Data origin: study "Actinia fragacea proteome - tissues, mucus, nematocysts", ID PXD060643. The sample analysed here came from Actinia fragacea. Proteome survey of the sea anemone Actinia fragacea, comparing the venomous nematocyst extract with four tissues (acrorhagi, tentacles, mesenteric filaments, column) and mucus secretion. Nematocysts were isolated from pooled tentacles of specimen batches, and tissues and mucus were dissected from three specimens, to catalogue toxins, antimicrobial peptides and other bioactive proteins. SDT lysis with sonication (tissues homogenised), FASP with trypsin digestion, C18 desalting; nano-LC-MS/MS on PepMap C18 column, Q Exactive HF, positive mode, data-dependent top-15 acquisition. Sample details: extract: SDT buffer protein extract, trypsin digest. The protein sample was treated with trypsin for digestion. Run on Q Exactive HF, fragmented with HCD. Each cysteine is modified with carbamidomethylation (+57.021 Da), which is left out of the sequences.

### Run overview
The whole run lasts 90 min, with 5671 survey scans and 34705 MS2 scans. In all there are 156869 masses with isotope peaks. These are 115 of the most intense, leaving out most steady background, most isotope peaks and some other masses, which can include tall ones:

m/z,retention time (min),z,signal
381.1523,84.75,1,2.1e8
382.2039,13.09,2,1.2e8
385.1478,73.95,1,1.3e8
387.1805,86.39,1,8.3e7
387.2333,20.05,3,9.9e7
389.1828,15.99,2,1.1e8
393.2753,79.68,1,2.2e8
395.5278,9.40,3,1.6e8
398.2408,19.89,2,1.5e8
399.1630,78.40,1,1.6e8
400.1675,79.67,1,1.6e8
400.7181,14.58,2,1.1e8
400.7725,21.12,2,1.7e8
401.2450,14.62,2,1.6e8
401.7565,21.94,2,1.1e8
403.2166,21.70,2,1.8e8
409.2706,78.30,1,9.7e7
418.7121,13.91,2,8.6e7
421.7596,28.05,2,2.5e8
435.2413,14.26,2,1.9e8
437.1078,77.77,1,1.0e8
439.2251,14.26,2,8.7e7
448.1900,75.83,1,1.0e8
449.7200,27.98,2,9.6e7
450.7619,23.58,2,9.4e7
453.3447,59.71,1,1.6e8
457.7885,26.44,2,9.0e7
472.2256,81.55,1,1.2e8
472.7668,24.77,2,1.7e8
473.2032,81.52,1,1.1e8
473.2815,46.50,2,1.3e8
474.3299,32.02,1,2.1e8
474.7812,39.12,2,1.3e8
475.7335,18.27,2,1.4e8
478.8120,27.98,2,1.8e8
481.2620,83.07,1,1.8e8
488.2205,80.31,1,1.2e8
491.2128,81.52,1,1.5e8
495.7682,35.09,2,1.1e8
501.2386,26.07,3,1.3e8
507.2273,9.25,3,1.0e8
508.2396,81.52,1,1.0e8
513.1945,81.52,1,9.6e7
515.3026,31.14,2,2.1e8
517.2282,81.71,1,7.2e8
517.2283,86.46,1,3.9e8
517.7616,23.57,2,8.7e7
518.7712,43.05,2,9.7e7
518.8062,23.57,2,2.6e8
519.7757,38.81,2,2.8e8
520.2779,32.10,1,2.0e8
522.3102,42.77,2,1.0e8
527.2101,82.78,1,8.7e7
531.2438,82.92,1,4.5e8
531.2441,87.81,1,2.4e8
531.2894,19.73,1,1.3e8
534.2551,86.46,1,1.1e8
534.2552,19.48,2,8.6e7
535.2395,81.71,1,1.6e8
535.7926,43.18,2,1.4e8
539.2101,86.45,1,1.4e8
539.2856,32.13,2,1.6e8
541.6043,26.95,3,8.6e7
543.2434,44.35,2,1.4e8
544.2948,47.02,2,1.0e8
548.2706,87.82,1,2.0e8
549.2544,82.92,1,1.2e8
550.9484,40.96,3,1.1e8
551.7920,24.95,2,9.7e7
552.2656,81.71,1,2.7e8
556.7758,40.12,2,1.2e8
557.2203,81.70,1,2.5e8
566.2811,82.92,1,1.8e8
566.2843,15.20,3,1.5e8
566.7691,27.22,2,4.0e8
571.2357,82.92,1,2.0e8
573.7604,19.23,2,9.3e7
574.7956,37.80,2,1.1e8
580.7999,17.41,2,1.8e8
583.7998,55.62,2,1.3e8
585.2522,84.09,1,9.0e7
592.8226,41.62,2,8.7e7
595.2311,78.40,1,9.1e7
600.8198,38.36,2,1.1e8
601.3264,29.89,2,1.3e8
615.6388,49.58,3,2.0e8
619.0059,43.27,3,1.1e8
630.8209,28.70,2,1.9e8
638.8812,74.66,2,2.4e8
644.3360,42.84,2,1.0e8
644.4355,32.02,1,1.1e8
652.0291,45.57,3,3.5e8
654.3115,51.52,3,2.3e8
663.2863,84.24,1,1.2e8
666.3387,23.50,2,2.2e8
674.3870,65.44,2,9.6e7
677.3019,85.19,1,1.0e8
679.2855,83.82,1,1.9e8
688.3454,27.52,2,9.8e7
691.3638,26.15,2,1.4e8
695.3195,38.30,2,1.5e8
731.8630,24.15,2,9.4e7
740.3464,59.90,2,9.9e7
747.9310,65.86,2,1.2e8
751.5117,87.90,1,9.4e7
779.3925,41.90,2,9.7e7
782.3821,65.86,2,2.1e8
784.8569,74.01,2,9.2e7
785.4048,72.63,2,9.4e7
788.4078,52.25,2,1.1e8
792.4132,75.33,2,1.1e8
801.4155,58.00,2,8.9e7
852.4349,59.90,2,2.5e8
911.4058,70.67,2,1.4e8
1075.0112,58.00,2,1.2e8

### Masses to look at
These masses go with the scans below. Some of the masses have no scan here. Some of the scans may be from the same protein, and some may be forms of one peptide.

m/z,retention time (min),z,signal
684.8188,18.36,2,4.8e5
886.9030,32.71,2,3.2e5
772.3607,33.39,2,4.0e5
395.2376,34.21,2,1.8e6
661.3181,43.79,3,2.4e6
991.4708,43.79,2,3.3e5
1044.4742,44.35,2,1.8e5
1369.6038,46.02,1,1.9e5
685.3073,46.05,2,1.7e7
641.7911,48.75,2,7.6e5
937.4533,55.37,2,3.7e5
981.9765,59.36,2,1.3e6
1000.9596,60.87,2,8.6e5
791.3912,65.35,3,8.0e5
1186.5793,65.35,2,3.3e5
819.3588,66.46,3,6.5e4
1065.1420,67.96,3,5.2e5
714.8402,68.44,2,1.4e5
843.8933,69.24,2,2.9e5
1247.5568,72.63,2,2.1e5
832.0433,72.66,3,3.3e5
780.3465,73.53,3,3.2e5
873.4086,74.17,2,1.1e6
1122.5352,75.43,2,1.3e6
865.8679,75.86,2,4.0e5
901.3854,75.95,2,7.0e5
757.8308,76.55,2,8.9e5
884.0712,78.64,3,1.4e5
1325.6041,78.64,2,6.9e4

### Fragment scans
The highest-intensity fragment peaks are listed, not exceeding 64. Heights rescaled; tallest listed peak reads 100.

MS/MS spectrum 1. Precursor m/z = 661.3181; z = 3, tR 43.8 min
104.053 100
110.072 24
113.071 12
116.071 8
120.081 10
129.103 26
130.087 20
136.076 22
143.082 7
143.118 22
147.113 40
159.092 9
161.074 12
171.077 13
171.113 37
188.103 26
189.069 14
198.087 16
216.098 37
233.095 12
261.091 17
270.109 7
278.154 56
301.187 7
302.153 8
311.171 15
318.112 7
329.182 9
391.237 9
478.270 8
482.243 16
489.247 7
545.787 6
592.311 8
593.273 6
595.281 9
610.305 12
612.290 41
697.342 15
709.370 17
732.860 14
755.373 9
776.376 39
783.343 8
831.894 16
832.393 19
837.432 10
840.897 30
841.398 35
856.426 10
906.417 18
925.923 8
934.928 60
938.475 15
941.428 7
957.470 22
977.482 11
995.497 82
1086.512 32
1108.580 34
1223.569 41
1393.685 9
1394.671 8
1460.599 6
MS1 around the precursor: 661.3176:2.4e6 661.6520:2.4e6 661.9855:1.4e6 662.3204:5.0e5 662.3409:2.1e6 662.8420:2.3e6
Marked peaks: 147.113 [y1]; 278.154 [y2]; 391.237 [y3]; 478.270 [y4]; 592.311 [y5]; 755.373 [y6]; 856.426 [y7]; 957.470 [y8]; 1086.512 [y9]; 1223.569 [y10]; 612.290 [y10(2+)]; 1393.685 [y12]; 697.342 [y12(2+)]; 732.860 [y13(2+)]; 776.376 [y14(2+)]; 840.897 [y15(2+)]; 906.417 [y16(2+)]; 934.928 [y17(2+)]; 171.113 [b2]; 302.153 [b3]; 129.103 [y1-H2O]; 130.087 [y1-NH3]; 831.894 [y15-H2O(2+)]; 832.393 [y15-NH3(2+)]; 925.923 [y17-H2O(2+)]; 143.118 [a2]; 161.074 [int. GM-CO]; 189.069 [int. GM]; 198.087 [int. SAG-H2O]; 216.098 [int. SAG]; 233.095 [int. ME-CO]; 261.091 [int. ME]; 318.112 [int. GME]; 329.182 [int. SAGI]; 104.053 [immonium M]; 110.072 [immonium H]; 136.076 [immonium Y]; 841.398 [y15(2+) iso1]
Sequences that fit:
1. LGMESAGIHETTYNSIMK - secure
Source protein: Actin, cytoplasmic-like (LOC116305986, A0A6P8IXP3, Actinia tenebrosa)

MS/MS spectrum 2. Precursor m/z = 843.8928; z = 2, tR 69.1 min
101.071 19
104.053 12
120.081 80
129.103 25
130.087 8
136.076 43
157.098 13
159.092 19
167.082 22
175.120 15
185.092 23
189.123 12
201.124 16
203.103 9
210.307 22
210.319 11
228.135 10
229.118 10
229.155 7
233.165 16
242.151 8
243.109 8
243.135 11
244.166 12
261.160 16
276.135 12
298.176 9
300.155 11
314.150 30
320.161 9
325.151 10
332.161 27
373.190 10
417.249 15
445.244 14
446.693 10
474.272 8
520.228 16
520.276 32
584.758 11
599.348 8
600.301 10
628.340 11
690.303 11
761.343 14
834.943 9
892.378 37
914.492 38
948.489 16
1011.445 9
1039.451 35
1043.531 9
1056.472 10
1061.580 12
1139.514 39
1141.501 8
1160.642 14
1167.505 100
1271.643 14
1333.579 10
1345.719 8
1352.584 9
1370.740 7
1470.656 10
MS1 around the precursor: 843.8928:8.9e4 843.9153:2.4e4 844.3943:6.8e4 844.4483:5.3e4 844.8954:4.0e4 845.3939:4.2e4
Marked peaks: 189.123 [y2]; 520.276 [y5]; 690.303 [b5]; 761.343 [b6]; 892.378 [b7]; 446.693 [b7(2+)]; 1039.451 [b8]; 520.228 [b8(2+)]; 1167.505 [b9]; 1333.579 [b11-H2O]; 1139.514 [a9]; 314.150 [int. PSF-H2O]; 332.161 [int. PSF]; 373.190 [int. FQP]; 445.244 [int. PSFL]; 101.071 [immonium Q]; 104.053 [immonium M]; 120.081 [immonium F]
Sequences that fit:
1. FRCPEAMFQPSFLG - probable
Source protein: Actin, cytoplasmic-like (LOC116305986, A0A6P8IXP3, Actinia tenebrosa)

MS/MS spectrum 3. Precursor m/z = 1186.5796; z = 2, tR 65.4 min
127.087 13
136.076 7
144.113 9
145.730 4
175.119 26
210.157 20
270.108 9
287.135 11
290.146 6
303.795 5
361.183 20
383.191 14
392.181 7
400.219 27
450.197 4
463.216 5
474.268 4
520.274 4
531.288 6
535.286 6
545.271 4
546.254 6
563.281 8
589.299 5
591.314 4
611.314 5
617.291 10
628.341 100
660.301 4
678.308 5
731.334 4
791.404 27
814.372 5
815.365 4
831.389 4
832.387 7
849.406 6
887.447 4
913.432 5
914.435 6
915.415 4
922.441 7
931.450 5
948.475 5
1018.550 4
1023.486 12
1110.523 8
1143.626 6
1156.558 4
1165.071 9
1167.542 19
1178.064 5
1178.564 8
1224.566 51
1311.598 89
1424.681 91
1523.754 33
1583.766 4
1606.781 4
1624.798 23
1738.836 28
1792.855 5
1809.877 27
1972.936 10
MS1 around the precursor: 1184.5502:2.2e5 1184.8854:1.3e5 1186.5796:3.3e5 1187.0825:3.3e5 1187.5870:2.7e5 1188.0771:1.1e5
Marked peaks: 175.119 [y1]; 290.146 [y2]; 361.183 [y3]; 474.268 [y4]; 531.288 [y5]; 628.341 [y6]; 791.404 [y7]; 922.441 [y8]; 1023.486 [y9]; 1110.523 [y10]; 1167.542 [y11]; 1224.566 [y12]; 1311.598 [y13]; 1424.681 [y14]; 1523.754 [y15]; 1624.798 [y16]; 1738.836 [y17]; 1809.877 [y18]; 1972.936 [y19]; 287.135 [b2]; 400.219 [b3]; 563.281 [b4]; 849.406 [b7]; 948.475 [b8]; 611.314 [y6-NH3]; 1606.781 [y16-H2O]; 1792.855 [y18-NH3]; 270.108 [b2-NH3]; 383.191 [b3-NH3]; 545.271 [b4-H2O]; 546.254 [b4-NH3]; 617.291 [b5-NH3]; 731.334 [b6-NH3]; 832.387 [b7-NH3]; 931.450 [b8-NH3]; 144.113 [a1]; 535.286 [a4]; 1178.064 [parent-NH3(2+)]; 392.181 [int. DLY]; 450.197 [int. YANT]; 463.216 [int. DLYA]; 136.076 [immonium Y]; 1178.564 [parent-NH3(2+) iso1]
Sequences that fit:
1. (carb)-KDLYANTVLSGGSTMYPGIADR - probable
Source protein: Actin, cytoplasmic-like (LOC116305986, A0A6P8IXP3, Actinia tenebrosa)

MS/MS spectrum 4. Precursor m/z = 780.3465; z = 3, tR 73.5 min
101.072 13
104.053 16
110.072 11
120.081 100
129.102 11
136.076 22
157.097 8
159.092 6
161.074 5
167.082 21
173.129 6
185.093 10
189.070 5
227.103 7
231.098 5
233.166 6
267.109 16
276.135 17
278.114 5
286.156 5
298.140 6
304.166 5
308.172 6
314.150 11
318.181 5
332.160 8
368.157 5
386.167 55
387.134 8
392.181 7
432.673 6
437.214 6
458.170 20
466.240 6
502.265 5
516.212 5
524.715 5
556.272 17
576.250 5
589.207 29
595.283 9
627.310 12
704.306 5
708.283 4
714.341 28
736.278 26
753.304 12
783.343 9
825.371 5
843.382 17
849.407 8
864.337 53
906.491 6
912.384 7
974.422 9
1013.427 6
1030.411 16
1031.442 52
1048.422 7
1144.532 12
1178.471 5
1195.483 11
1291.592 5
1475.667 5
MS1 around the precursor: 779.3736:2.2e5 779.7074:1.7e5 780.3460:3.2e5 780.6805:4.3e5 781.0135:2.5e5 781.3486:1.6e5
Marked peaks: 386.167 [y3]; 556.272 [y5]; 627.310 [y6]; 714.341 [y7]; 843.382 [y8]; 974.422 [y9]; 1031.442 [y10]; 1144.532 [y11]; 1291.592 [y12]; 1475.667 [y14]; 387.134 [b3]; 458.170 [b4]; 589.207 [b5]; 736.278 [b6]; 864.337 [b7]; 1048.422 [b9]; 1195.483 [b10]; 231.098 [y2-H2O]; 368.157 [y3-H2O]; 825.371 [y8-H2O]; 1013.427 [y10-H2O]; 1030.411 [b9-H2O]; 1178.471 [b10-NH3]; 708.283 [a6]; 157.097 [int. PS-CO]; 161.074 [int. GM-CO]; 167.082 [int. PS-H2O]; 185.093 [int. PS]; 189.070 [int. GM]; 227.103 [int. PE]; 267.109 [int. HE]; 276.135 [int. FQ]; 298.140 [int. PEA]; 308.172 [int. GIH]; 314.150 [int. PSF-H2O]; 318.181 [int. FLG]; 332.160 [int. PSF]; 437.214 [int. GIHE]; 502.265 [int. PSFLG]; 576.250 [int. PEAMF]; 704.306 [int. PEAMFQ]; 101.072 [immonium Q]; 104.053 [immonium M]; 110.072 [immonium H]; 120.081 [immonium F]
Sequences that fit:
1. CPEAMFQPSFLGMESAGIHET - secure
Source protein: Actin, cytoplasmic-like (LOC116305986, A0A6P8IXP3, Actinia tenebrosa)

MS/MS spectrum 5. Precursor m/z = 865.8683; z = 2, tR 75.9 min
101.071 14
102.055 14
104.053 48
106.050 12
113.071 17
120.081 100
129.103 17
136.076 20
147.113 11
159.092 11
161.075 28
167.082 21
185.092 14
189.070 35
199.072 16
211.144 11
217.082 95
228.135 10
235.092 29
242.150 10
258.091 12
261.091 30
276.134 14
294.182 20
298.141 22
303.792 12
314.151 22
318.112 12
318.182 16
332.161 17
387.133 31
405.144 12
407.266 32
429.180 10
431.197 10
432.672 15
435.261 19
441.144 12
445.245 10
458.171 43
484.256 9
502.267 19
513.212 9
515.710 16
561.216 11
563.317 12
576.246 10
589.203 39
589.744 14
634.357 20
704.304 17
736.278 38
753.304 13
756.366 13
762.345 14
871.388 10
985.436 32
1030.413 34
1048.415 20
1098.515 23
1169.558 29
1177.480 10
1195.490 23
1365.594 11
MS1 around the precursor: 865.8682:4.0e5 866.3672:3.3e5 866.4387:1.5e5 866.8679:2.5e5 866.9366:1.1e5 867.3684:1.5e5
Compared with scan 4, the neutral mass is about 608.30 Da lighter. The peaks in common include scan 4's b3, b4, b6, b9 and b10. Shifted by that mass: scan 4's y7 to 106.050 (y1 here), y8 to 235.092 (y2 here).
Marked peaks: 106.050 [y1]; 235.092 [y2]; 258.091 [b2]; 387.133 [b3]; 458.171 [b4]; 736.278 [b6]; 1048.415 [b9]; 1195.490 [b10]; 1365.594 [b12]; 217.082 [y2-H2O]; 405.144 [y4-H2O]; 1030.413 [b9-H2O]; 1177.480 [b10-H2O]; 161.075 [int. GM-CO]; 167.082 [int. PS-H2O]; 185.092 [int. PS]; 189.070 [int. GM]; 261.091 [int. ME]; 276.134 [int. FQ]; 298.141 [int. PEA]; 314.151 [int. PSF-H2O]; 318.112 [int. GME]; 318.182 [int. FLG]; 332.161 [int. PSF]; 429.180 [int. PEAM]; 431.197 [int. LGME]; 445.245 [int. PSFL]; 502.267 [int. PSFLG]; 576.246 [int. PEAMF]; 704.304 [int. PEAMFQ]; 101.071 [immonium Q]; 102.055 [immonium E]; 104.053 [immonium M]; 120.081 [immonium F]
Sequences that fit:
1. CPEAMFQPSFLGMES - secure
Source protein: Actin, cytoplasmic-like (LOC116305986, A0A6P8IXP3, Actinia tenebrosa)

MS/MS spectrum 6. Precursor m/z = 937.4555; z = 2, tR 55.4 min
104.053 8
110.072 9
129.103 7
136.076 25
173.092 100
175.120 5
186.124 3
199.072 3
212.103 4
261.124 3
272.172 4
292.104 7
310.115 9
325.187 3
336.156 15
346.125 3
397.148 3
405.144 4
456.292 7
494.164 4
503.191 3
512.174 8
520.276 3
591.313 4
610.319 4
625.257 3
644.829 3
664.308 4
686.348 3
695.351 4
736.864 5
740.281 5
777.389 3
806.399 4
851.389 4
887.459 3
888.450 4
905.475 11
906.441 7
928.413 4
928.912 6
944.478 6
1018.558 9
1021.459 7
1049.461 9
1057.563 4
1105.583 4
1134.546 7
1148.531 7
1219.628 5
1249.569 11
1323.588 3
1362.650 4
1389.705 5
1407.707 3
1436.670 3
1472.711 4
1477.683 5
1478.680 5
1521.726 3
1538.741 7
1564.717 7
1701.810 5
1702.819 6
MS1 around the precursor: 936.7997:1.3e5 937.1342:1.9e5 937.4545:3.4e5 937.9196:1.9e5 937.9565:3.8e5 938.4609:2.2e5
Marked peaks: 173.092 [y2]; 336.156 [y3]; 520.276 [b4]; 591.313 [b5]; 806.399 [b7]; 905.475 [b8]; 1018.558 [b9]; 1105.583 [b10]; 1219.628 [b12]; 610.319 [b12(2+)]; 1407.707 [b14]; 1538.741 [b15]; 1701.810 [b16]; 887.459 [b8-H2O]; 888.450 [b8-NH3]; 644.829 [b13-H2O(2+)]; 1389.705 [b14-H2O]; 695.351 [b14-H2O(2+)]; 1521.726 [b15-NH3]; 261.124 [int. YP]; 104.053 [immonium M]; 136.076 [immonium Y]; 1702.819 [b16 iso1]
Sequences that fit:
1. KDLYANTVLSGGSTMYPG - secure
Source protein: Actin, cytoplasmic-like (LOC116305986, A0A6P8IXP3, Actinia tenebrosa)

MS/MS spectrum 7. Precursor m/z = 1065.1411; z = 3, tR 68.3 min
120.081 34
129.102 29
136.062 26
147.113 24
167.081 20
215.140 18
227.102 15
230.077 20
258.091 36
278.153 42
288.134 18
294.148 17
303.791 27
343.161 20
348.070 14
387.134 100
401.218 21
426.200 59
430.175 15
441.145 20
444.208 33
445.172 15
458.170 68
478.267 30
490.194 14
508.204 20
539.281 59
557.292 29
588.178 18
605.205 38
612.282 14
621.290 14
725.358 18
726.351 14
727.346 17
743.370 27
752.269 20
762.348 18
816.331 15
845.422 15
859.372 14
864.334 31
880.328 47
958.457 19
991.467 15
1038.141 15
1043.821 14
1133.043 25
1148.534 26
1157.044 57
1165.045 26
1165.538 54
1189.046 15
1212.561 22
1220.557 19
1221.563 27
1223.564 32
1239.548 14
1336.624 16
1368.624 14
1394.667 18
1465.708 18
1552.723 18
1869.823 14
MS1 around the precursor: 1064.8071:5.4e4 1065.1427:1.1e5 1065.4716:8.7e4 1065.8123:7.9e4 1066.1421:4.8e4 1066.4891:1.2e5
Relative to scan 1, this peptide measures about 1211.47 Da heavier. Shared peaks include scan 1's y1, y2 and y4.
Marked peaks: 147.113 [y1]; 278.153 [y2]; 478.267 [y4]; 958.457 [y8]; 1394.667 [y12]; 1465.708 [y13]; 1552.723 [y14]; 1869.823 [y17]; 1221.563 [y22(2+)]; 1368.624 [y24(2+)]; 258.091 [b2]; 387.134 [b3]; 458.170 [b4]; 605.205 [b5]; 752.269 [b6]; 880.328 [b7]; 129.102 [y1-H2O]; 1148.534 [y21-H2O(2+)]; 1212.561 [y22-H2O(2+)]; 1336.624 [y24-CH4SO(2+)]; 816.331 [b7-CH4SO]; 430.175 [a4]; 445.172 [int. PEAM(ox)]; 120.081 [immonium F]
Sequences that fit:
1. CPEAM(ox)FQPSFLGMESAGIHETTYN(deam)SIMK - probable
Source protein: Actin, cytoplasmic-like (LOC116305986, A0A6P8IXP3, Actinia tenebrosa)

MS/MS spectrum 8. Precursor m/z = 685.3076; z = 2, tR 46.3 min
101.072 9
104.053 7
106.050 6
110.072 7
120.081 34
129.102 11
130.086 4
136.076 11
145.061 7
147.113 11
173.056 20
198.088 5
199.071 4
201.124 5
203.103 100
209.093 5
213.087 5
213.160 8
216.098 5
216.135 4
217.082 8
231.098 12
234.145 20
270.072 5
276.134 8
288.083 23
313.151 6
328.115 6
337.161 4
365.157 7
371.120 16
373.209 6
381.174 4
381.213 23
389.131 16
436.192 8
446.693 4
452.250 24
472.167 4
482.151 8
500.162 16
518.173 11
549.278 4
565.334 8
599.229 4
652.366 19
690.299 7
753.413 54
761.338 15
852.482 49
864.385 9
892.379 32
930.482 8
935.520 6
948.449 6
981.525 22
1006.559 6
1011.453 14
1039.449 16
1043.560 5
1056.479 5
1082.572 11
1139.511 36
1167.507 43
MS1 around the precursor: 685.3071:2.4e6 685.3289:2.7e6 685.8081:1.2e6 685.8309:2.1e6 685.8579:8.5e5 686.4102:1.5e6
Against scan 2, this peptide measures about 317.17 Da lighter. Shared peaks include that scan's b5, b6, b7, b7(2+), b8 and b9. Shifted by that mass: that scan's y5 to 203.103 (y2 here).
Marked peaks: 106.050 [y1]; 203.103 [y2]; 690.299 [b5]; 761.338 [b6]; 381.174 [b6(2+)]; 892.379 [b7]; 446.693 [b7(2+)]; 1039.449 [b8]; 1167.507 [b9]; 313.151 [y3-H2O]; 864.385 [a7]; 1011.453 [a8]; 1139.511 [a9]; 101.072 [immonium Q]; 104.053 [immonium M]; 120.081 [immonium F]
Sequences that fit:
1. FRCPEAMFQPS - secure
Source protein: Actin, cytoplasmic-like (LOC116305986, A0A6P8IXP3, Actinia tenebrosa)

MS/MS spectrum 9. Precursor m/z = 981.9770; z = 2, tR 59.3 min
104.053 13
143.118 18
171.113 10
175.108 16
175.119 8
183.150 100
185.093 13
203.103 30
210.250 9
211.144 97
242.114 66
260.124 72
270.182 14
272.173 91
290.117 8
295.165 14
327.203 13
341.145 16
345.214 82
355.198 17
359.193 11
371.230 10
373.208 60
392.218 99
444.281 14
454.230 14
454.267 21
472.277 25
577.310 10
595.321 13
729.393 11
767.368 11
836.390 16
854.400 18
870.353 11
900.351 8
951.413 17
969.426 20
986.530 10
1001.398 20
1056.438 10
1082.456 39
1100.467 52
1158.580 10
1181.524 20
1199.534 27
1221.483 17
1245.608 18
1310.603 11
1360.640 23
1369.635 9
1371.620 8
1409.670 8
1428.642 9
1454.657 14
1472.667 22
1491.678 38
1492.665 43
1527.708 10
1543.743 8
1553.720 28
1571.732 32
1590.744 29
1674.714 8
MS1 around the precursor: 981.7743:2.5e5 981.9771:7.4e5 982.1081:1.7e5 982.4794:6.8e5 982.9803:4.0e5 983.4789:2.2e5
Marked peaks: 295.165 [y2]; 392.218 [y3]; 729.393 [y6]; 986.530 [y9]; 1158.580 [y11]; 1245.608 [y12]; 1360.640 [y13]; 1491.678 [y14]; 1590.744 [y15]; 203.103 [b2]; 260.124 [b3]; 373.208 [b4]; 472.277 [b5]; 1371.620 [b14]; 1472.667 [b15]; 1571.732 [b16]; 185.093 [b2-H2O]; 242.114 [b3-H2O]; 355.198 [b4-H2O]; 454.267 [b5-H2O]; 1454.657 [b15-H2O]; 1553.720 [b16-H2O]; 175.108 [a2]; 345.214 [a4]; 444.281 [a5]; 1543.743 [a16]; 143.118 [int. GI-CO]; 171.113 [int. GI]; 183.150 [int. PI-CO]; 211.144 [int. PI]; 270.182 [int. GIV]; 371.230 [int. TGIV]; 104.053 [immonium M]
Sequences that fit:
1. TTGIVMDSGDGVTHTVPIY - secure
Source protein: Actin, cytoplasmic-like (LOC116305986, A0A6P8IXP3, Actinia tenebrosa)

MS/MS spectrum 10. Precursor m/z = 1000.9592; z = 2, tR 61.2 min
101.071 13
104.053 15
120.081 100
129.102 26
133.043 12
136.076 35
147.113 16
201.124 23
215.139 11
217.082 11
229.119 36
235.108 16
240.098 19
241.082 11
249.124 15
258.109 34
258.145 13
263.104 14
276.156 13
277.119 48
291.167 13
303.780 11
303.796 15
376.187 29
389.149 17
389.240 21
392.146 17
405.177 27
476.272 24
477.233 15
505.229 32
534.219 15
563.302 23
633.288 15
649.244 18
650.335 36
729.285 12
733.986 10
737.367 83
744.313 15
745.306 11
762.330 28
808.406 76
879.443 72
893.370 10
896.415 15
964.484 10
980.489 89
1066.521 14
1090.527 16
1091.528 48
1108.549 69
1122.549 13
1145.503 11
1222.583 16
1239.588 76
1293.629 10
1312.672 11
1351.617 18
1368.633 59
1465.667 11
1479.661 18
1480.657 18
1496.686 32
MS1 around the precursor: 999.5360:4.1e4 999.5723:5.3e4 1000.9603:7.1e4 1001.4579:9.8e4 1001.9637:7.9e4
Marked peaks: 147.113 [y1]; 276.156 [y2]; 389.240 [y3]; 476.272 [y4]; 563.302 [y5]; 650.335 [y6]; 737.367 [y7]; 808.406 [y8]; 879.443 [y9]; 980.489 [y10]; 1108.549 [y11]; 1239.588 [y12]; 1368.633 [y13]; 1496.686 [y14]; 229.119 [b2]; 376.187 [b3]; 505.229 [b4]; 633.288 [b5]; 762.330 [b6]; 893.370 [b7]; 129.102 [y1-H2O]; 258.145 [y2-H2O]; 1091.528 [y11-NH3]; 1351.617 [y13-NH3]; 1479.661 [y14-NH3]; 745.306 [b6-NH3]; 201.124 [a2]; 477.233 [a4]; 235.108 [int. DF-CO]; 240.098 [int. EQ-H2O]; 249.124 [int. FE-CO]; 258.109 [int. EQ]; 263.104 [int. DF]; 277.119 [int. FE]; 389.149 [int. QEM]; 392.146 [int. DFE]; 405.177 [int. FEQ]; 534.219 [int. FEQE]; 101.071 [immonium Q]; 104.053 [immonium M]; 120.081 [immonium F]; 1480.657 [y14-NH3 iso1]
Sequences that fit:
1. LDFEQEMQTAASSSSLEK - secure
Source protein: Actin, cytoplasmic-like (LOC116305986, A0A6P8IXP3, Actinia tenebrosa)

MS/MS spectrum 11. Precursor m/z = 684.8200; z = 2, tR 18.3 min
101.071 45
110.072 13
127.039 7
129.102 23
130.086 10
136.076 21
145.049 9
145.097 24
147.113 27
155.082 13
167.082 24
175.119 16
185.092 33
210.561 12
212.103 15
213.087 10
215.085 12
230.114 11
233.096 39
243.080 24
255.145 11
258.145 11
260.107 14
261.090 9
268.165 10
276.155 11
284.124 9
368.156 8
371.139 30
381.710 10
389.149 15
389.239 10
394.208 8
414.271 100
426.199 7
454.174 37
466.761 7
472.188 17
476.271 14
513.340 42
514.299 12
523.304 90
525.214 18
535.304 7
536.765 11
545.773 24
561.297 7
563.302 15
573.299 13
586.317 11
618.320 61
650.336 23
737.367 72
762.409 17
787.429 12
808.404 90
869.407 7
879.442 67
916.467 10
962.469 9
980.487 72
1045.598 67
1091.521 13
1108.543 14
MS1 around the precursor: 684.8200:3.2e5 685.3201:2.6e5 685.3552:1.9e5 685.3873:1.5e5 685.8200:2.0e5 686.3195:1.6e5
Compared with scan 10, this peptide measures about 632.28 Da lighter. Shared peaks include scan 10's y4, y5, y6, y7, y8, y9, y10 and y11. Moved by the same mass: scan 10's b7 to 261.090 (b2 here).
Marked peaks: 147.113 [y1]; 276.155 [y2]; 389.239 [y3]; 476.271 [y4]; 563.302 [y5]; 650.336 [y6]; 737.367 [y7]; 808.404 [y8]; 879.442 [y9]; 980.487 [y10]; 1108.543 [y11]; 261.090 [b2]; 389.149 [b3]; 129.102 [y1-H2O]; 130.086 [y1-NH3]; 258.145 [y2-H2O]; 1091.521 [y11-NH3]; 545.773 [y11-H2O(2+)]; 243.080 [b2-H2O]; 371.139 [b3-H2O]; 472.188 [b4-H2O]; 233.096 [a2]; 212.103 [int. QT-H2O]; 230.114 [int. QT]; 260.107 [int. MQ]; 101.071 [immonium Q]
Sequences that fit:
1. EMQTAASSSSLEK - secure
Source protein: Actin, cytoplasmic-like (LOC116305986, A0A6P8IXP3, Actinia tenebrosa)

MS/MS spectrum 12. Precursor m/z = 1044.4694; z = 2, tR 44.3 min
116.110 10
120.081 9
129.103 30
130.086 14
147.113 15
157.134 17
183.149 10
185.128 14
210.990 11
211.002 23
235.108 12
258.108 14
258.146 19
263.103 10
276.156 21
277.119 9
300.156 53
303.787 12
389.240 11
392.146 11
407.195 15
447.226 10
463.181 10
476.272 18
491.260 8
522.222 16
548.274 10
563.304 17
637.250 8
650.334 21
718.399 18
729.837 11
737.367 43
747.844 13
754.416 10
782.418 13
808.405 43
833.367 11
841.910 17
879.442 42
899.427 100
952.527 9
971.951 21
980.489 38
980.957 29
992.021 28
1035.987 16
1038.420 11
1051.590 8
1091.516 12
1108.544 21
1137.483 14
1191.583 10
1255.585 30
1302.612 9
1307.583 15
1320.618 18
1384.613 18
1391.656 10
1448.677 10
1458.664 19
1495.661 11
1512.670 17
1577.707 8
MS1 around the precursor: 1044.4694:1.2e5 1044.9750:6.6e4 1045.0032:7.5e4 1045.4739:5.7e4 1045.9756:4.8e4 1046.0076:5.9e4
Against scan 10, this peptide measures about 87.02 Da heavier. The peaks in common include scan 10's y4, y5, y6, y7, y8, y9, y10 and y11.
Marked peaks: 147.113 [y1]; 276.156 [y2]; 389.240 [y3]; 476.272 [y4]; 563.304 [y5]; 650.334 [y6]; 737.367 [y7]; 808.405 [y8]; 879.442 [y9]; 980.489 [y10]; 1108.544 [y11]; 1255.585 [y12]; 185.128 [b2]; 300.156 [b3]; 447.226 [b4]; 833.367 [b7]; 129.103 [y1-H2O]; 130.086 [y1-NH3]; 258.146 [y2-H2O]; 1091.516 [y11-NH3]; 1191.583 [y12-CH4SO]; 1495.661 [y14-NH3]; 747.844 [y14-H2O(2+)]; 157.134 [a2]; 235.108 [int. DF-CO]; 258.108 [int. EQ]; 263.103 [int. DF]; 277.119 [int. FE]; 392.146 [int. DFE]; 120.081 [immonium F]
Sequences that fit:
1. ALDFEQEM(ox)QTAASSSSLEK - probable
Source protein: Actin, cytoplasmic-like (LOC116305986, A0A6P8IXP3, Actinia tenebrosa)

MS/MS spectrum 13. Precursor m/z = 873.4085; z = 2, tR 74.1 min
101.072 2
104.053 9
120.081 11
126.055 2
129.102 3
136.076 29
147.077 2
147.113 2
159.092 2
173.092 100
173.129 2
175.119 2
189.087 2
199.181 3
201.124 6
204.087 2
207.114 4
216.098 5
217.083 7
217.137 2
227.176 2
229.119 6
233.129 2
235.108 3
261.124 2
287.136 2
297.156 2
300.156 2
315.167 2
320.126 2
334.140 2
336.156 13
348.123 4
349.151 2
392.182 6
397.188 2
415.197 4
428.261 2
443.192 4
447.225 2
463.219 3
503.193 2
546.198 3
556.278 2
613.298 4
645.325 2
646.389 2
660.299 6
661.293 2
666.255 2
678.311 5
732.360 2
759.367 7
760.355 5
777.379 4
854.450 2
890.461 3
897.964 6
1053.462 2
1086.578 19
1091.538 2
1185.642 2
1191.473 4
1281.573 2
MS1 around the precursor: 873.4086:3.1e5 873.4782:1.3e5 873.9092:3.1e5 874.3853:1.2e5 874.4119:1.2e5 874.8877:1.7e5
Against scan 6, the neutral mass is about 128.09 Da lighter. Recurring here: scan 6's y2 and y3. Shifted by that mass: scan 6's b4 to 392.182 (b3 here), b5 to 463.219 (b4 here), b7 to 678.311 (b6 here), b8 to 777.379 (b7 here), b9 to 890.461 (b8 here).
Marked peaks: 173.092 [y2]; 336.156 [y3]; 229.119 [b2]; 392.182 [b3]; 463.219 [b4]; 678.311 [b6]; 777.379 [b7]; 890.461 [b8]; 1091.538 [b11]; 660.299 [b6-H2O]; 759.367 [b7-H2O]; 760.355 [b7-NH3]; 201.124 [a2]; 189.087 [int. ST]; 207.114 [int. YA-CO]; 216.098 [int. NT]; 233.129 [int. YP-CO]; 235.108 [int. YA]; 261.124 [int. YP]; 287.136 [int. ANT]; 297.156 [int. NTV-H2O]; 315.167 [int. NTV]; 320.126 [int. STM]; 349.151 [int. YAN]; 104.053 [immonium M]; 136.076 [immonium Y]
Sequences that fit:
1. DLYANTVLSGGSTMYPG - secure
Source protein: Actin, cytoplasmic-like (LOC116305986, A0A6P8IXP3, Actinia tenebrosa)

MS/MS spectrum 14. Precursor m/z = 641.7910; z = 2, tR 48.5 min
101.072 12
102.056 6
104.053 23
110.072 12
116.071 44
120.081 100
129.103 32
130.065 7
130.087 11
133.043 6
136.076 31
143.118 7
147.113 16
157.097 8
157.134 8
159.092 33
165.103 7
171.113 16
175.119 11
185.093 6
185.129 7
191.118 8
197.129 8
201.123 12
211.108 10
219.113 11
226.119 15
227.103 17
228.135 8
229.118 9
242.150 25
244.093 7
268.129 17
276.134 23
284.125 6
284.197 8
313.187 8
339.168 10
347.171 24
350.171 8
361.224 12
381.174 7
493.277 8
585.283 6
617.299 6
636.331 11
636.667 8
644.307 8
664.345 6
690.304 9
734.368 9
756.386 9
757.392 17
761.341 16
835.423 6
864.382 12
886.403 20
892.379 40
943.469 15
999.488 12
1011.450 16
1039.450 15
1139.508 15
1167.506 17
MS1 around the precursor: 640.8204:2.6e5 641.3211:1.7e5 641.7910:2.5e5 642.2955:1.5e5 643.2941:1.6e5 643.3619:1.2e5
Against scan 8, the neutral mass is about 87.03 Da lighter. Shared peaks include scan 8's b5, b6, b6(2+), b7, b8 and b9. Moved by the same mass: that scan's y2 to 116.071 (y1 here).
Marked peaks: 116.071 [y1]; 690.304 [b5]; 761.341 [b6]; 381.174 [b6(2+)]; 892.379 [b7]; 1039.450 [b8]; 1167.506 [b9]; 226.119 [y2-H2O]; 227.103 [y2-NH3]; 864.382 [a7]; 1011.450 [a8]; 1139.508 [a9]; 101.072 [immonium Q]; 102.056 [immonium E]; 104.053 [immonium M]; 120.081 [immonium F]; 133.043 [immonium C(cam)]
Sequences that fit:
1. FRCPEAMFQP - secure
Source protein: Actin, cytoplasmic-like (LOC116305986, A0A6P8IXP3, Actinia tenebrosa)

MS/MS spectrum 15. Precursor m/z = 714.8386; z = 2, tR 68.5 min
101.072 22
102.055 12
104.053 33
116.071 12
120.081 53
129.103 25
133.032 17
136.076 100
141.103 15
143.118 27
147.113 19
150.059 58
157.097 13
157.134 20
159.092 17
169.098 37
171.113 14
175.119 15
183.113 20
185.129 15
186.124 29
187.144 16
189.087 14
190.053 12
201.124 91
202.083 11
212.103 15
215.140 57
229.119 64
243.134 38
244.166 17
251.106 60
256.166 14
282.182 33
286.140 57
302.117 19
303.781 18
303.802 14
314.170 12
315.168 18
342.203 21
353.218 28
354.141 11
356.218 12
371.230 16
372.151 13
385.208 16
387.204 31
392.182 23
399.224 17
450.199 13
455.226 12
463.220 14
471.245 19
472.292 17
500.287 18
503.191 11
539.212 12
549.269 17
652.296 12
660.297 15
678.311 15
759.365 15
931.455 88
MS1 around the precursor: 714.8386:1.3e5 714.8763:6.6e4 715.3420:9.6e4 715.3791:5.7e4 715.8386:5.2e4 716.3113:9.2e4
Against scan 13, the neutral mass is about 317.14 Da lighter. The peaks in common include that scan's b2, b3, b4 and b6.
Marked peaks: 150.059 [y1]; 251.106 [y2]; 539.212 [y6]; 652.296 [y7]; 229.119 [b2]; 392.182 [b3]; 463.220 [b4]; 678.311 [b6]; 660.297 [b6-H2O]; 759.365 [b7-H2O]; 201.124 [a2]; 202.083 [int. SGG]; 315.168 [int. NTV]; 450.199 [int. YANT]; 104.053 [immonium M]; 136.076 [immonium Y]
Sequences that fit:
1. DLYANTVLSGGSTM - secure
Source protein: Actin, cytoplasmic-like (LOC116305986, A0A6P8IXP3, Actinia tenebrosa)

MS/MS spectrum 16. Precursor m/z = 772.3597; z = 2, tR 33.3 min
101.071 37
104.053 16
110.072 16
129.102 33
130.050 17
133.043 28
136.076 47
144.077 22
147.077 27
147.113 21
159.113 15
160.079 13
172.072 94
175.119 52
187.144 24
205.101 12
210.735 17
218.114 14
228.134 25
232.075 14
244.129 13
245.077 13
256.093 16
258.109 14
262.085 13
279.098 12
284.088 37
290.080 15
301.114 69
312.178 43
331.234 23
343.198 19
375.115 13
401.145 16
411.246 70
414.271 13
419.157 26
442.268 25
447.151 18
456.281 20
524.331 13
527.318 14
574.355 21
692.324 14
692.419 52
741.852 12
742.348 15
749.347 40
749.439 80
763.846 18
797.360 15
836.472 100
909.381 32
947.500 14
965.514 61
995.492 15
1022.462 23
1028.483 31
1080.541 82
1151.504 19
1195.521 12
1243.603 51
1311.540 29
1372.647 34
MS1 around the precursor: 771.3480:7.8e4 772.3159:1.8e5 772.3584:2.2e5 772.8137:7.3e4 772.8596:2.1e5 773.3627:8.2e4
Marked peaks: 175.119 [y1]; 312.178 [y2]; 411.246 [y3]; 524.331 [y4]; 692.419 [y6]; 749.439 [y7]; 836.472 [y8]; 965.514 [y9]; 1080.541 [y10]; 1243.603 [y11]; 1372.647 [y12]; 172.072 [b1]; 301.114 [b2]; 947.500 [y9-H2O]; 284.088 [b2-NH3]; 447.151 [b3-NH3]; 144.077 [a1]; 763.846 [parent-NH3(2+)]; 245.077 [int. DE]; 279.098 [int. YD]; 101.071 [immonium Q]; 110.072 [immonium H]; 136.076 [immonium Y]
Sequences that fit:
1. (carb)-QEYDESGPAIVHR - probable
Source protein: Actin, cytoplasmic-like (LOC116305986, A0A6P8IXP3, Actinia tenebrosa)

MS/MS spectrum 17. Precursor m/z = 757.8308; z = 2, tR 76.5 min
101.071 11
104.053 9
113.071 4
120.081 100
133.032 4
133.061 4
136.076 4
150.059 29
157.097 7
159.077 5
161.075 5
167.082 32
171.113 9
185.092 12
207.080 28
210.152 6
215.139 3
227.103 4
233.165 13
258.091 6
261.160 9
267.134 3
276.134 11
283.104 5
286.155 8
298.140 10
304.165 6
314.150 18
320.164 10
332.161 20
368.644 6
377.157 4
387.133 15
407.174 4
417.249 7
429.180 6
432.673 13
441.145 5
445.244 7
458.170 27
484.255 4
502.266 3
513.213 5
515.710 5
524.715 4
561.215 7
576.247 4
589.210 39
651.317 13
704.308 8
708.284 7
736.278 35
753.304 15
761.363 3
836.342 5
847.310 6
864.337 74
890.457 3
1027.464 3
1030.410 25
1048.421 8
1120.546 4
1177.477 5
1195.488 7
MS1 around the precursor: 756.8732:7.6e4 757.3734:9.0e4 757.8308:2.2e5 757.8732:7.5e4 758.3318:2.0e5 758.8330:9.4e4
Compared with scan 5, this peptide measures about 216.08 Da lighter. Recurring here: scan 5's b2, b3, b4, b6, b9 and b10.
Marked peaks: 150.059 [y1]; 207.080 [y2]; 320.164 [y3]; 651.317 [y6]; 258.091 [b2]; 387.133 [b3]; 458.170 [b4]; 589.210 [b5]; 736.278 [b6]; 864.337 [b7]; 1048.421 [b9]; 1195.488 [b10]; 761.363 [y7-H2O]; 847.310 [b7-NH3]; 1030.410 [b9-H2O]; 1177.477 [b10-H2O]; 561.215 [a5]; 708.284 [a6]; 836.342 [a7]; 157.097 [int. PS-CO]; 167.082 [int. PS-H2O]; 171.113 [int. LG]; 185.092 [int. PS]; 227.103 [int. PE]; 233.165 [int. FL-CO]; 261.160 [int. FL]; 276.134 [int. FQ]; 298.140 [int. PEA]; 314.150 [int. PSF-H2O]; 332.161 [int. PSF]; 407.174 [int. MFQ]; 429.180 [int. PEAM]; 445.244 [int. PSFL]; 502.266 [int. PSFLG]; 576.247 [int. PEAMF]; 704.308 [int. PEAMFQ]; 101.071 [immonium Q]; 104.053 [immonium M]; 120.081 [immonium F]
Sequences that fit:
1. CPEAMFQPSFLGM - secure
Source protein: Actin, cytoplasmic-like (LOC116305986, A0A6P8IXP3, Actinia tenebrosa)

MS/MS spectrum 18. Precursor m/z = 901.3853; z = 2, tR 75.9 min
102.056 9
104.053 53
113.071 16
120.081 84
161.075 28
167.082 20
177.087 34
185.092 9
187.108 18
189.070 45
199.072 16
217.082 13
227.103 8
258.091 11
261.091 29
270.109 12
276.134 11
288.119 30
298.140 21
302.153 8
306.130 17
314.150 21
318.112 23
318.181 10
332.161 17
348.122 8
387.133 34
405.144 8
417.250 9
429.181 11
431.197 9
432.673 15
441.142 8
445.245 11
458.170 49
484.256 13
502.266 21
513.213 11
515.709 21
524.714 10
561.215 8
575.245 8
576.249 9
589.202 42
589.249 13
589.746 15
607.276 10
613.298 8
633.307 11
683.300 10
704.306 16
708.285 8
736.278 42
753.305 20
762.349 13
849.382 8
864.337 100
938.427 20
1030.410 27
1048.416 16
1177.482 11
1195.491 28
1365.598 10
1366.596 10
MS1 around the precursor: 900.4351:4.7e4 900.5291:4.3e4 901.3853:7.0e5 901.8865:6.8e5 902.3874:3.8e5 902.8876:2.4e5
Relative to scan 5, the neutral mass is about 71.03 Da heavier. The peaks in common include that scan's b2, b3, b4, b6, b9, b10 and b12. Shifted by that mass: that scan's y1 to 177.087 (y2 here), y2 to 306.130 (y3 here).
Marked peaks: 177.087 [y2]; 306.130 [y3]; 607.276 [y6]; 938.427 [y9]; 258.091 [b2]; 387.133 [b3]; 458.170 [b4]; 736.278 [b6]; 864.337 [b7]; 1048.416 [b9]; 1195.491 [b10]; 1365.598 [b12]; 288.119 [y3-H2O]; 1030.410 [b9-H2O]; 1177.482 [b10-H2O]; 708.285 [a6]; 161.075 [int. GM-CO]; 167.082 [int. PS-H2O]; 185.092 [int. PS]; 189.070 [int. GM]; 199.072 [int. ES-H2O]; 217.082 [int. ES]; 227.103 [int. PE]; 261.091 [int. ME]; 276.134 [int. FQ]; 298.140 [int. PEA]; 302.153 [int. LGM]; 314.150 [int. PSF-H2O]; 318.112 [int. GME]; 318.181 [int. FLG]; 332.161 [int. PSF]; 348.122 [int. MES]; 405.144 [int. GMES]; 429.181 [int. PEAM]; 431.197 [int. LGME]; 445.245 [int. PSFL]; 502.266 [int. PSFLG]; 576.249 [int. PEAMF]; 633.307 [int. PSFLGM]; 704.306 [int. PEAMFQ]; 102.056 [immonium E]; 104.053 [immonium M]; 120.081 [immonium F]; 1366.596 [b12 iso1]
Sequences that fit:
1. CPEAMFQPSFLGMESA - secure
Source protein: Actin, cytoplasmic-like (LOC116305986, A0A6P8IXP3, Actinia tenebrosa)

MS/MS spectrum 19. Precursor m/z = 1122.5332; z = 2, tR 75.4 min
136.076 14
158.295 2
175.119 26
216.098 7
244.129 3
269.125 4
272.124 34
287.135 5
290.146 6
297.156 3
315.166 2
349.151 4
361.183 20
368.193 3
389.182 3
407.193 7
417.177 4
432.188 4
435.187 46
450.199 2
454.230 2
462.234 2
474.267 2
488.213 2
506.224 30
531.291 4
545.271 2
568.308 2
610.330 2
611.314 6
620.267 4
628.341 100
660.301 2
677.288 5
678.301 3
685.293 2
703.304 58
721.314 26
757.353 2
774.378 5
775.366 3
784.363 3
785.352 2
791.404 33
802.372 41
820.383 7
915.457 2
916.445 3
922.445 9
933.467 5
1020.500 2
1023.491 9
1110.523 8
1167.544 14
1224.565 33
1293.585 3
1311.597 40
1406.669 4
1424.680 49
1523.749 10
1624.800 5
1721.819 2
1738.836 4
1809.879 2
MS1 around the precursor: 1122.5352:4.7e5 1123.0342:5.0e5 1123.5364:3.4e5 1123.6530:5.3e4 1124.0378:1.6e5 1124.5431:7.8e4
Against scan 3, the neutral mass is about 128.09 Da lighter. Recurring here: scan 3's y11, y12, y13, y14, y15, y16, y17 and y18. Shifted by that mass: scan 3's b3 to 272.124 (b2 here), b4 to 435.187 (b3 here), b7 to 721.314 (b6 here), b8 to 820.383 (b7 here).
Marked peaks: 175.119 [y1]; 290.146 [y2]; 361.183 [y3]; 474.267 [y4]; 531.291 [y5]; 628.341 [y6]; 791.404 [y7]; 922.445 [y8]; 1023.491 [y9]; 1110.523 [y10]; 1167.544 [y11]; 1224.565 [y12]; 1311.597 [y13]; 1424.680 [y14]; 1523.749 [y15]; 1624.800 [y16]; 1738.836 [y17]; 1809.879 [y18]; 272.124 [b2]; 435.187 [b3]; 506.224 [b4]; 620.267 [b5]; 721.314 [b6]; 820.383 [b7]; 933.467 [b8]; 1020.500 [b9]; 610.330 [y6-H2O]; 611.314 [y6-NH3]; 774.378 [y7-NH3]; 1293.585 [y13-H2O]; 1406.669 [y14-H2O]; 1721.819 [y17-NH3]; 417.177 [b3-H2O]; 488.213 [b4-H2O]; 703.304 [b6-H2O]; 802.372 [b7-H2O]; 915.457 [b8-H2O]; 916.445 [b8-NH3]; 244.129 [a2]; 407.193 [a3]; 216.098 [int. NT]; 269.125 [int. ANT-H2O]; 287.135 [int. ANT]; 297.156 [int. NTV-H2O]; 315.166 [int. NTV]; 349.151 [int. YAN]; 450.199 [int. YANT]; 454.230 [int. PGIAD]; 462.234 [int. LYAN]; 136.076 [immonium Y]
Sequences that fit:
1. (carb)-DLYANTVLSGGSTMYPGIADR - favoured
Source protein: Actin, cytoplasmic-like (LOC116305986, A0A6P8IXP3, Actinia tenebrosa), if the peptide is right

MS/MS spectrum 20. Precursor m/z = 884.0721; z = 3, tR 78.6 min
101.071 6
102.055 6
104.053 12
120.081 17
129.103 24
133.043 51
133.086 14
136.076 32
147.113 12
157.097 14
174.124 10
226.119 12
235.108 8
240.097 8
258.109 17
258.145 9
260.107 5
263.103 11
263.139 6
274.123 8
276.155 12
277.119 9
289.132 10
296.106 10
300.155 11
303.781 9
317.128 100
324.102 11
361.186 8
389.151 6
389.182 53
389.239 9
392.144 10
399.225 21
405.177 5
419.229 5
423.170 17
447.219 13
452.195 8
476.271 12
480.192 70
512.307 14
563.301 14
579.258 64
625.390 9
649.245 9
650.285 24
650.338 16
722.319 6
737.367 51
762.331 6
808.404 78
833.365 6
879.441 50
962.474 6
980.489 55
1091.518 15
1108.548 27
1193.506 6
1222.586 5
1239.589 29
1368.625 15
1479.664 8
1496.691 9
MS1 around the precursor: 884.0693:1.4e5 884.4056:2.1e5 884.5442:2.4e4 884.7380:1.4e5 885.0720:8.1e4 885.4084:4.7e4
Against scan 10, this peptide measures about 649.29 Da heavier. The peaks in common include scan 10's y7, y8, y9, y10, y11, y12, y13 and y14.
Marked peaks: 147.113 [y1]; 276.155 [y2]; 389.239 [y3]; 476.271 [y4]; 563.301 [y5]; 650.338 [y6]; 737.367 [y7]; 808.404 [y8]; 879.441 [y9]; 980.489 [y10]; 1108.548 [y11]; 1239.589 [y12]; 1368.625 [y13]; 1496.691 [y14]; 157.097 [b1]; 317.128 [b2]; 480.192 [b3]; 579.258 [b4]; 258.145 [y2-H2O]; 962.474 [y10-H2O]; 1091.518 [y11-NH3]; 1479.664 [y14-NH3]; 129.103 [a1]; 289.132 [a2]; 452.195 [a3]; 235.108 [int. DF-CO]; 240.097 [int. EQ-H2O]; 258.109 [int. EQ]; 260.107 [int. MQ]; 263.103 [int. DF]; 263.139 [int. YV]; 277.119 [int. FE]; 296.106 [int. CY-CO]; 300.155 [int. ALD]; 324.102 [int. CY]; 389.151 [int. QEM]; 392.144 [int. DFE]; 399.225 [int. VALD]; 405.177 [int. FEQ]; 423.170 [int. CYV]; 101.071 [immonium Q]; 102.055 [immonium E]; 104.053 [immonium M]; 120.081 [immonium F]; 133.043 [immonium C(cam)]; 136.076 [immonium Y]
Sequences that fit:
1. (carb)-LCYVALDFEQEMQTAASSSSLEK - probable
Source protein: Actin, cytoplasmic-like (LOC116305986, A0A6P8IXP3, Actinia tenebrosa)

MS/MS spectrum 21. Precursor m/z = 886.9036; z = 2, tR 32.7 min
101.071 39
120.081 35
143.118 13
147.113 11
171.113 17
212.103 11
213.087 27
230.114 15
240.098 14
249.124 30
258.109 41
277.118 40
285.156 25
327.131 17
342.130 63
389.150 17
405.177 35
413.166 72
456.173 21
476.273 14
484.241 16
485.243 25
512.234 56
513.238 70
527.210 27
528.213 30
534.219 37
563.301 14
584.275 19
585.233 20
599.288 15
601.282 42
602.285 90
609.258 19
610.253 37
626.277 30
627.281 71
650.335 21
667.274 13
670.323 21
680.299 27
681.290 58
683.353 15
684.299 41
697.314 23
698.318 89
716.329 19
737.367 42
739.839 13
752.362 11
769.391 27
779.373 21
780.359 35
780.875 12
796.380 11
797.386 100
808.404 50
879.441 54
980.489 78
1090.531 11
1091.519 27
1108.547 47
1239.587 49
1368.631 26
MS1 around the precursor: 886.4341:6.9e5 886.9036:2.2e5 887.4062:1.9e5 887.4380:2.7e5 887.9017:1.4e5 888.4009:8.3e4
Relative to scan 10, this peptide measures about 228.11 Da lighter. The peaks in common include scan 10's y6, y7, y8, y9, y10, y11, y12 and y13. Shifted by that mass: scan 10's b4 to 277.118 (b2 here), b5 to 405.177 (b3 here), b6 to 534.219 (b4 here).
Marked peaks: 147.113 [y1]; 476.273 [y4]; 563.301 [y5]; 650.335 [y6]; 737.367 [y7]; 808.404 [y8]; 879.441 [y9]; 980.489 [y10]; 1108.547 [y11]; 1239.587 [y12]; 1368.631 [y13]; 277.118 [b2]; 405.177 [b3]; 534.219 [b4]; 1090.531 [y11-H2O]; 1091.519 [y11-NH3]; 739.839 [y14-H2O(2+)]; 249.124 [a2]; 212.103 [int. AAS-H2O]; 230.114 [int. AAS]; 389.150 [int. QEM]; 101.071 [immonium Q]; 120.081 [immonium F]
Sequences that fit:
1. FEQEMQTAASSSSLEK - secure
Source protein: Actin, cytoplasmic-like (LOC116305986, A0A6P8IXP3, Actinia tenebrosa)

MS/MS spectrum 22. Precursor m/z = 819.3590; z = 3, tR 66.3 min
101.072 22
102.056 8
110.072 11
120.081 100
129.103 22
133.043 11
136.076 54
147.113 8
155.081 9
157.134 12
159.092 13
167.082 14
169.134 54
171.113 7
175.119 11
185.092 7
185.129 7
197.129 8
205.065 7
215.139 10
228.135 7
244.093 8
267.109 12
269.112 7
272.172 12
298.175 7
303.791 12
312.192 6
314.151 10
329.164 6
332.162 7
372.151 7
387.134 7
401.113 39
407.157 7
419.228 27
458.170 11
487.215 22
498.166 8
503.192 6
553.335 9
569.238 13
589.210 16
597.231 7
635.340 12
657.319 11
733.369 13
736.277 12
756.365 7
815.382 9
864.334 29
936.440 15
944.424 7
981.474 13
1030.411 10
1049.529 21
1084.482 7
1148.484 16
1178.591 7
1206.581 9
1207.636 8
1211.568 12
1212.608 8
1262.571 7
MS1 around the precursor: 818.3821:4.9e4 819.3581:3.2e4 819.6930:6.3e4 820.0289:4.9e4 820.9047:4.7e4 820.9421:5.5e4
Relative to scan 4, this peptide measures about 117.04 Da heavier. The peaks in common include that scan's b3, b4, b5, b6 and b7. Moved by the same mass: that scan's y10 to 1148.484 (y11 here).
Marked peaks: 487.215 [y4]; 657.319 [y6]; 329.164 [y6(2+)]; 815.382 [y8]; 944.424 [y9]; 1148.484 [y11]; 387.134 [b3]; 458.170 [b4]; 589.210 [b5]; 736.277 [b6]; 864.334 [b7]; 102.056 [y1-H2O]; 1084.482 [y11-CH4SO]; 1030.411 [b9-H2O]; 133.043 [a1]; 314.151 [int. PSF-H2O]; 332.162 [int. PSF]; 101.072 [immonium Q]; 110.072 [immonium H]; 120.081 [immonium F]
Sequences that fit:
1. CPEAMFQPSFLGM(ox)ESAGIHETT - probable
Source protein: Actin, cytoplasmic-like (LOC116305986, A0A6P8IXP3, Actinia tenebrosa)

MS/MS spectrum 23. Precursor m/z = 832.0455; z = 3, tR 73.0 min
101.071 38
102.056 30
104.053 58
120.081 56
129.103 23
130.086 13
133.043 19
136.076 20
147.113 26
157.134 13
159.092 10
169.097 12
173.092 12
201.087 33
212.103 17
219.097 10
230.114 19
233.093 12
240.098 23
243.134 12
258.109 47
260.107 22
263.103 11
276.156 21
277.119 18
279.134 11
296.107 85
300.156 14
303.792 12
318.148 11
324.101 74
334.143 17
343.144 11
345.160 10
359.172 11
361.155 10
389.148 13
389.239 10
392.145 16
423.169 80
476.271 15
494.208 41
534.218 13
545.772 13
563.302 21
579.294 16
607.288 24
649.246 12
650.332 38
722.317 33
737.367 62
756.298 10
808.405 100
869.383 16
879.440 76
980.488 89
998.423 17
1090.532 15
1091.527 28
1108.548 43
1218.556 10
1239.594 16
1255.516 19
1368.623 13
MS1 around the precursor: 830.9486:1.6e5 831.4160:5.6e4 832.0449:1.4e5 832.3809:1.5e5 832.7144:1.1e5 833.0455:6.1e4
Against scan 10, the neutral mass is about 493.21 Da heavier. Shared peaks include that scan's y6, y7, y8, y9, y10, y11, y12 and y13. Shifted by that mass: scan 10's b2 to 722.317 (b6 here), b3 to 869.383 (b7 here), b4 to 998.423 (b8 here).
Marked peaks: 147.113 [y1]; 276.156 [y2]; 389.239 [y3]; 476.271 [y4]; 563.302 [y5]; 650.332 [y6]; 737.367 [y7]; 808.405 [y8]; 879.440 [y9]; 980.488 [y10]; 1108.548 [y11]; 1239.594 [y12]; 1368.623 [y13]; 324.101 [b2]; 423.169 [b3]; 494.208 [b4]; 607.288 [b5]; 722.317 [b6]; 869.383 [b7]; 998.423 [b8]; 129.103 [y1-H2O]; 130.086 [y1-NH3]; 1090.532 [y11-H2O]; 1091.527 [y11-NH3]; 545.772 [y11-H2O(2+)]; 133.043 [a1]; 296.107 [a2]; 579.294 [a5]; 173.092 [int. TA]; 212.103 [int. QT-H2O]; 230.114 [int. QT]; 240.098 [int. EQ-H2O]; 243.134 [int. LE]; 258.109 [int. EQ]; 260.107 [int. MQ]; 263.103 [int. DF]; 277.119 [int. FE]; 300.156 [int. ALD]; 343.144 [int. MQT-H2O]; 361.155 [int. MQT]; 389.148 [int. QEM]; 392.145 [int. DFE]; 534.218 [int. FEQE]; 101.071 [immonium Q]; 102.056 [immonium E]; 104.053 [immonium M]; 120.081 [immonium F]; 136.076 [immonium Y]
Sequences that fit:
1. CYVALDFEQEMQTAASSSSLEK - secure
Source protein: Actin, cytoplasmic-like (LOC116305986, A0A6P8IXP3, Actinia tenebrosa)

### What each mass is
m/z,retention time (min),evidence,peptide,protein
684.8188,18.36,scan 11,EMQTAASSSSLEK,"Actin, cytoplasmic-like (A0A6P8IXP3)"
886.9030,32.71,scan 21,FEQEMQTAASSSSLEK,"Actin, cytoplasmic-like (A0A6P8IXP3)"
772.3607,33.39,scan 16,(carb)-QEYDESGPAIVHR,"Actin, cytoplasmic-like (A0A6P8IXP3)"
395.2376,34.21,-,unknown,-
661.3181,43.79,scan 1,LGMESAGIHETTYNSIMK,"Actin, cytoplasmic-like (A0A6P8IXP3)"
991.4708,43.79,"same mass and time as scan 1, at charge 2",LGMESAGIHETTYNSIMK,"Actin, cytoplasmic-like (A0A6P8IXP3)"
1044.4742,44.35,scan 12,ALDFEQEM(ox)QTAASSSSLEK,"Actin, cytoplasmic-like (A0A6P8IXP3)"
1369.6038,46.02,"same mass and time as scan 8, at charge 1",FRCPEAMFQPS,"Actin, cytoplasmic-like (A0A6P8IXP3)"
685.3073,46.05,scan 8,FRCPEAMFQPS,"Actin, cytoplasmic-like (A0A6P8IXP3)"
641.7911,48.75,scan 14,FRCPEAMFQP,"Actin, cytoplasmic-like (A0A6P8IXP3)"
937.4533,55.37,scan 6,KDLYANTVLSGGSTMYPG,"Actin, cytoplasmic-like (A0A6P8IXP3)"
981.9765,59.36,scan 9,TTGIVMDSGDGVTHTVPIY,"Actin, cytoplasmic-like (A0A6P8IXP3)"
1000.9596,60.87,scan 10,LDFEQEMQTAASSSSLEK,"Actin, cytoplasmic-like (A0A6P8IXP3)"
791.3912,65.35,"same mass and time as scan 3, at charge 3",(carb)-KDLYANTVLSGGSTMYPGIADR,"Actin, cytoplasmic-like (A0A6P8IXP3)"
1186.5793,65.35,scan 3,(carb)-KDLYANTVLSGGSTMYPGIADR,"Actin, cytoplasmic-like (A0A6P8IXP3)"
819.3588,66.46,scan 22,CPEAMFQPSFLGM(ox)ESAGIHETT,"Actin, cytoplasmic-like (A0A6P8IXP3)"
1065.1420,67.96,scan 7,CPEAM(ox)FQPSFLGMESAGIHETTYN(deam)SIMK,"Actin, cytoplasmic-like (A0A6P8IXP3)"
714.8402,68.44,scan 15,DLYANTVLSGGSTM,"Actin, cytoplasmic-like (A0A6P8IXP3)"
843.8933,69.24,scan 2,FRCPEAMFQPSFLG,"Actin, cytoplasmic-like (A0A6P8IXP3)"
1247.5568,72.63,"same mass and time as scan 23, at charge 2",CYVALDFEQEMQTAASSSSLEK,"Actin, cytoplasmic-like (A0A6P8IXP3)"
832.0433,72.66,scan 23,CYVALDFEQEMQTAASSSSLEK,"Actin, cytoplasmic-like (A0A6P8IXP3)"
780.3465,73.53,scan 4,CPEAMFQPSFLGMESAGIHET,"Actin, cytoplasmic-like (A0A6P8IXP3)"
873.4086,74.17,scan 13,DLYANTVLSGGSTMYPG,"Actin, cytoplasmic-like (A0A6P8IXP3)"
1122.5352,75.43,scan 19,(carb)-DLYANTVLSGGSTMYPGIADR (uncertain),"Actin, cytoplasmic-like (A0A6P8IXP3), if the peptide is right"
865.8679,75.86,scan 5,CPEAMFQPSFLGMES,"Actin, cytoplasmic-like (A0A6P8IXP3)"
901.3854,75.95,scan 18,CPEAMFQPSFLGMESA,"Actin, cytoplasmic-like (A0A6P8IXP3)"
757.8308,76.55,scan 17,CPEAMFQPSFLGM,"Actin, cytoplasmic-like (A0A6P8IXP3)"
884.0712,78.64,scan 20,(carb)-LCYVALDFEQEMQTAASSSSLEK,"Actin, cytoplasmic-like (A0A6P8IXP3)"
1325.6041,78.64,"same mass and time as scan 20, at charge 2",(carb)-LCYVALDFEQEMQTAASSSSLEK,"Actin, cytoplasmic-like (A0A6P8IXP3)"

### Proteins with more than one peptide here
- Scans 1, 2, 3, 4, 5, 6, 7, 8, 9, 10, 11, 12, 13, 14, 15, 16, 17, 18, 20, 21, 22 and 23: 22 peptides of Actin, cytoplasmic-like (LOC116305986, A0A6P8IXP3, Actinia tenebrosa). These scans cover residues 149-167, 217-239, 256-285, 292-313 and 361-373 of its 376 residues. Scan 19 may belong here too.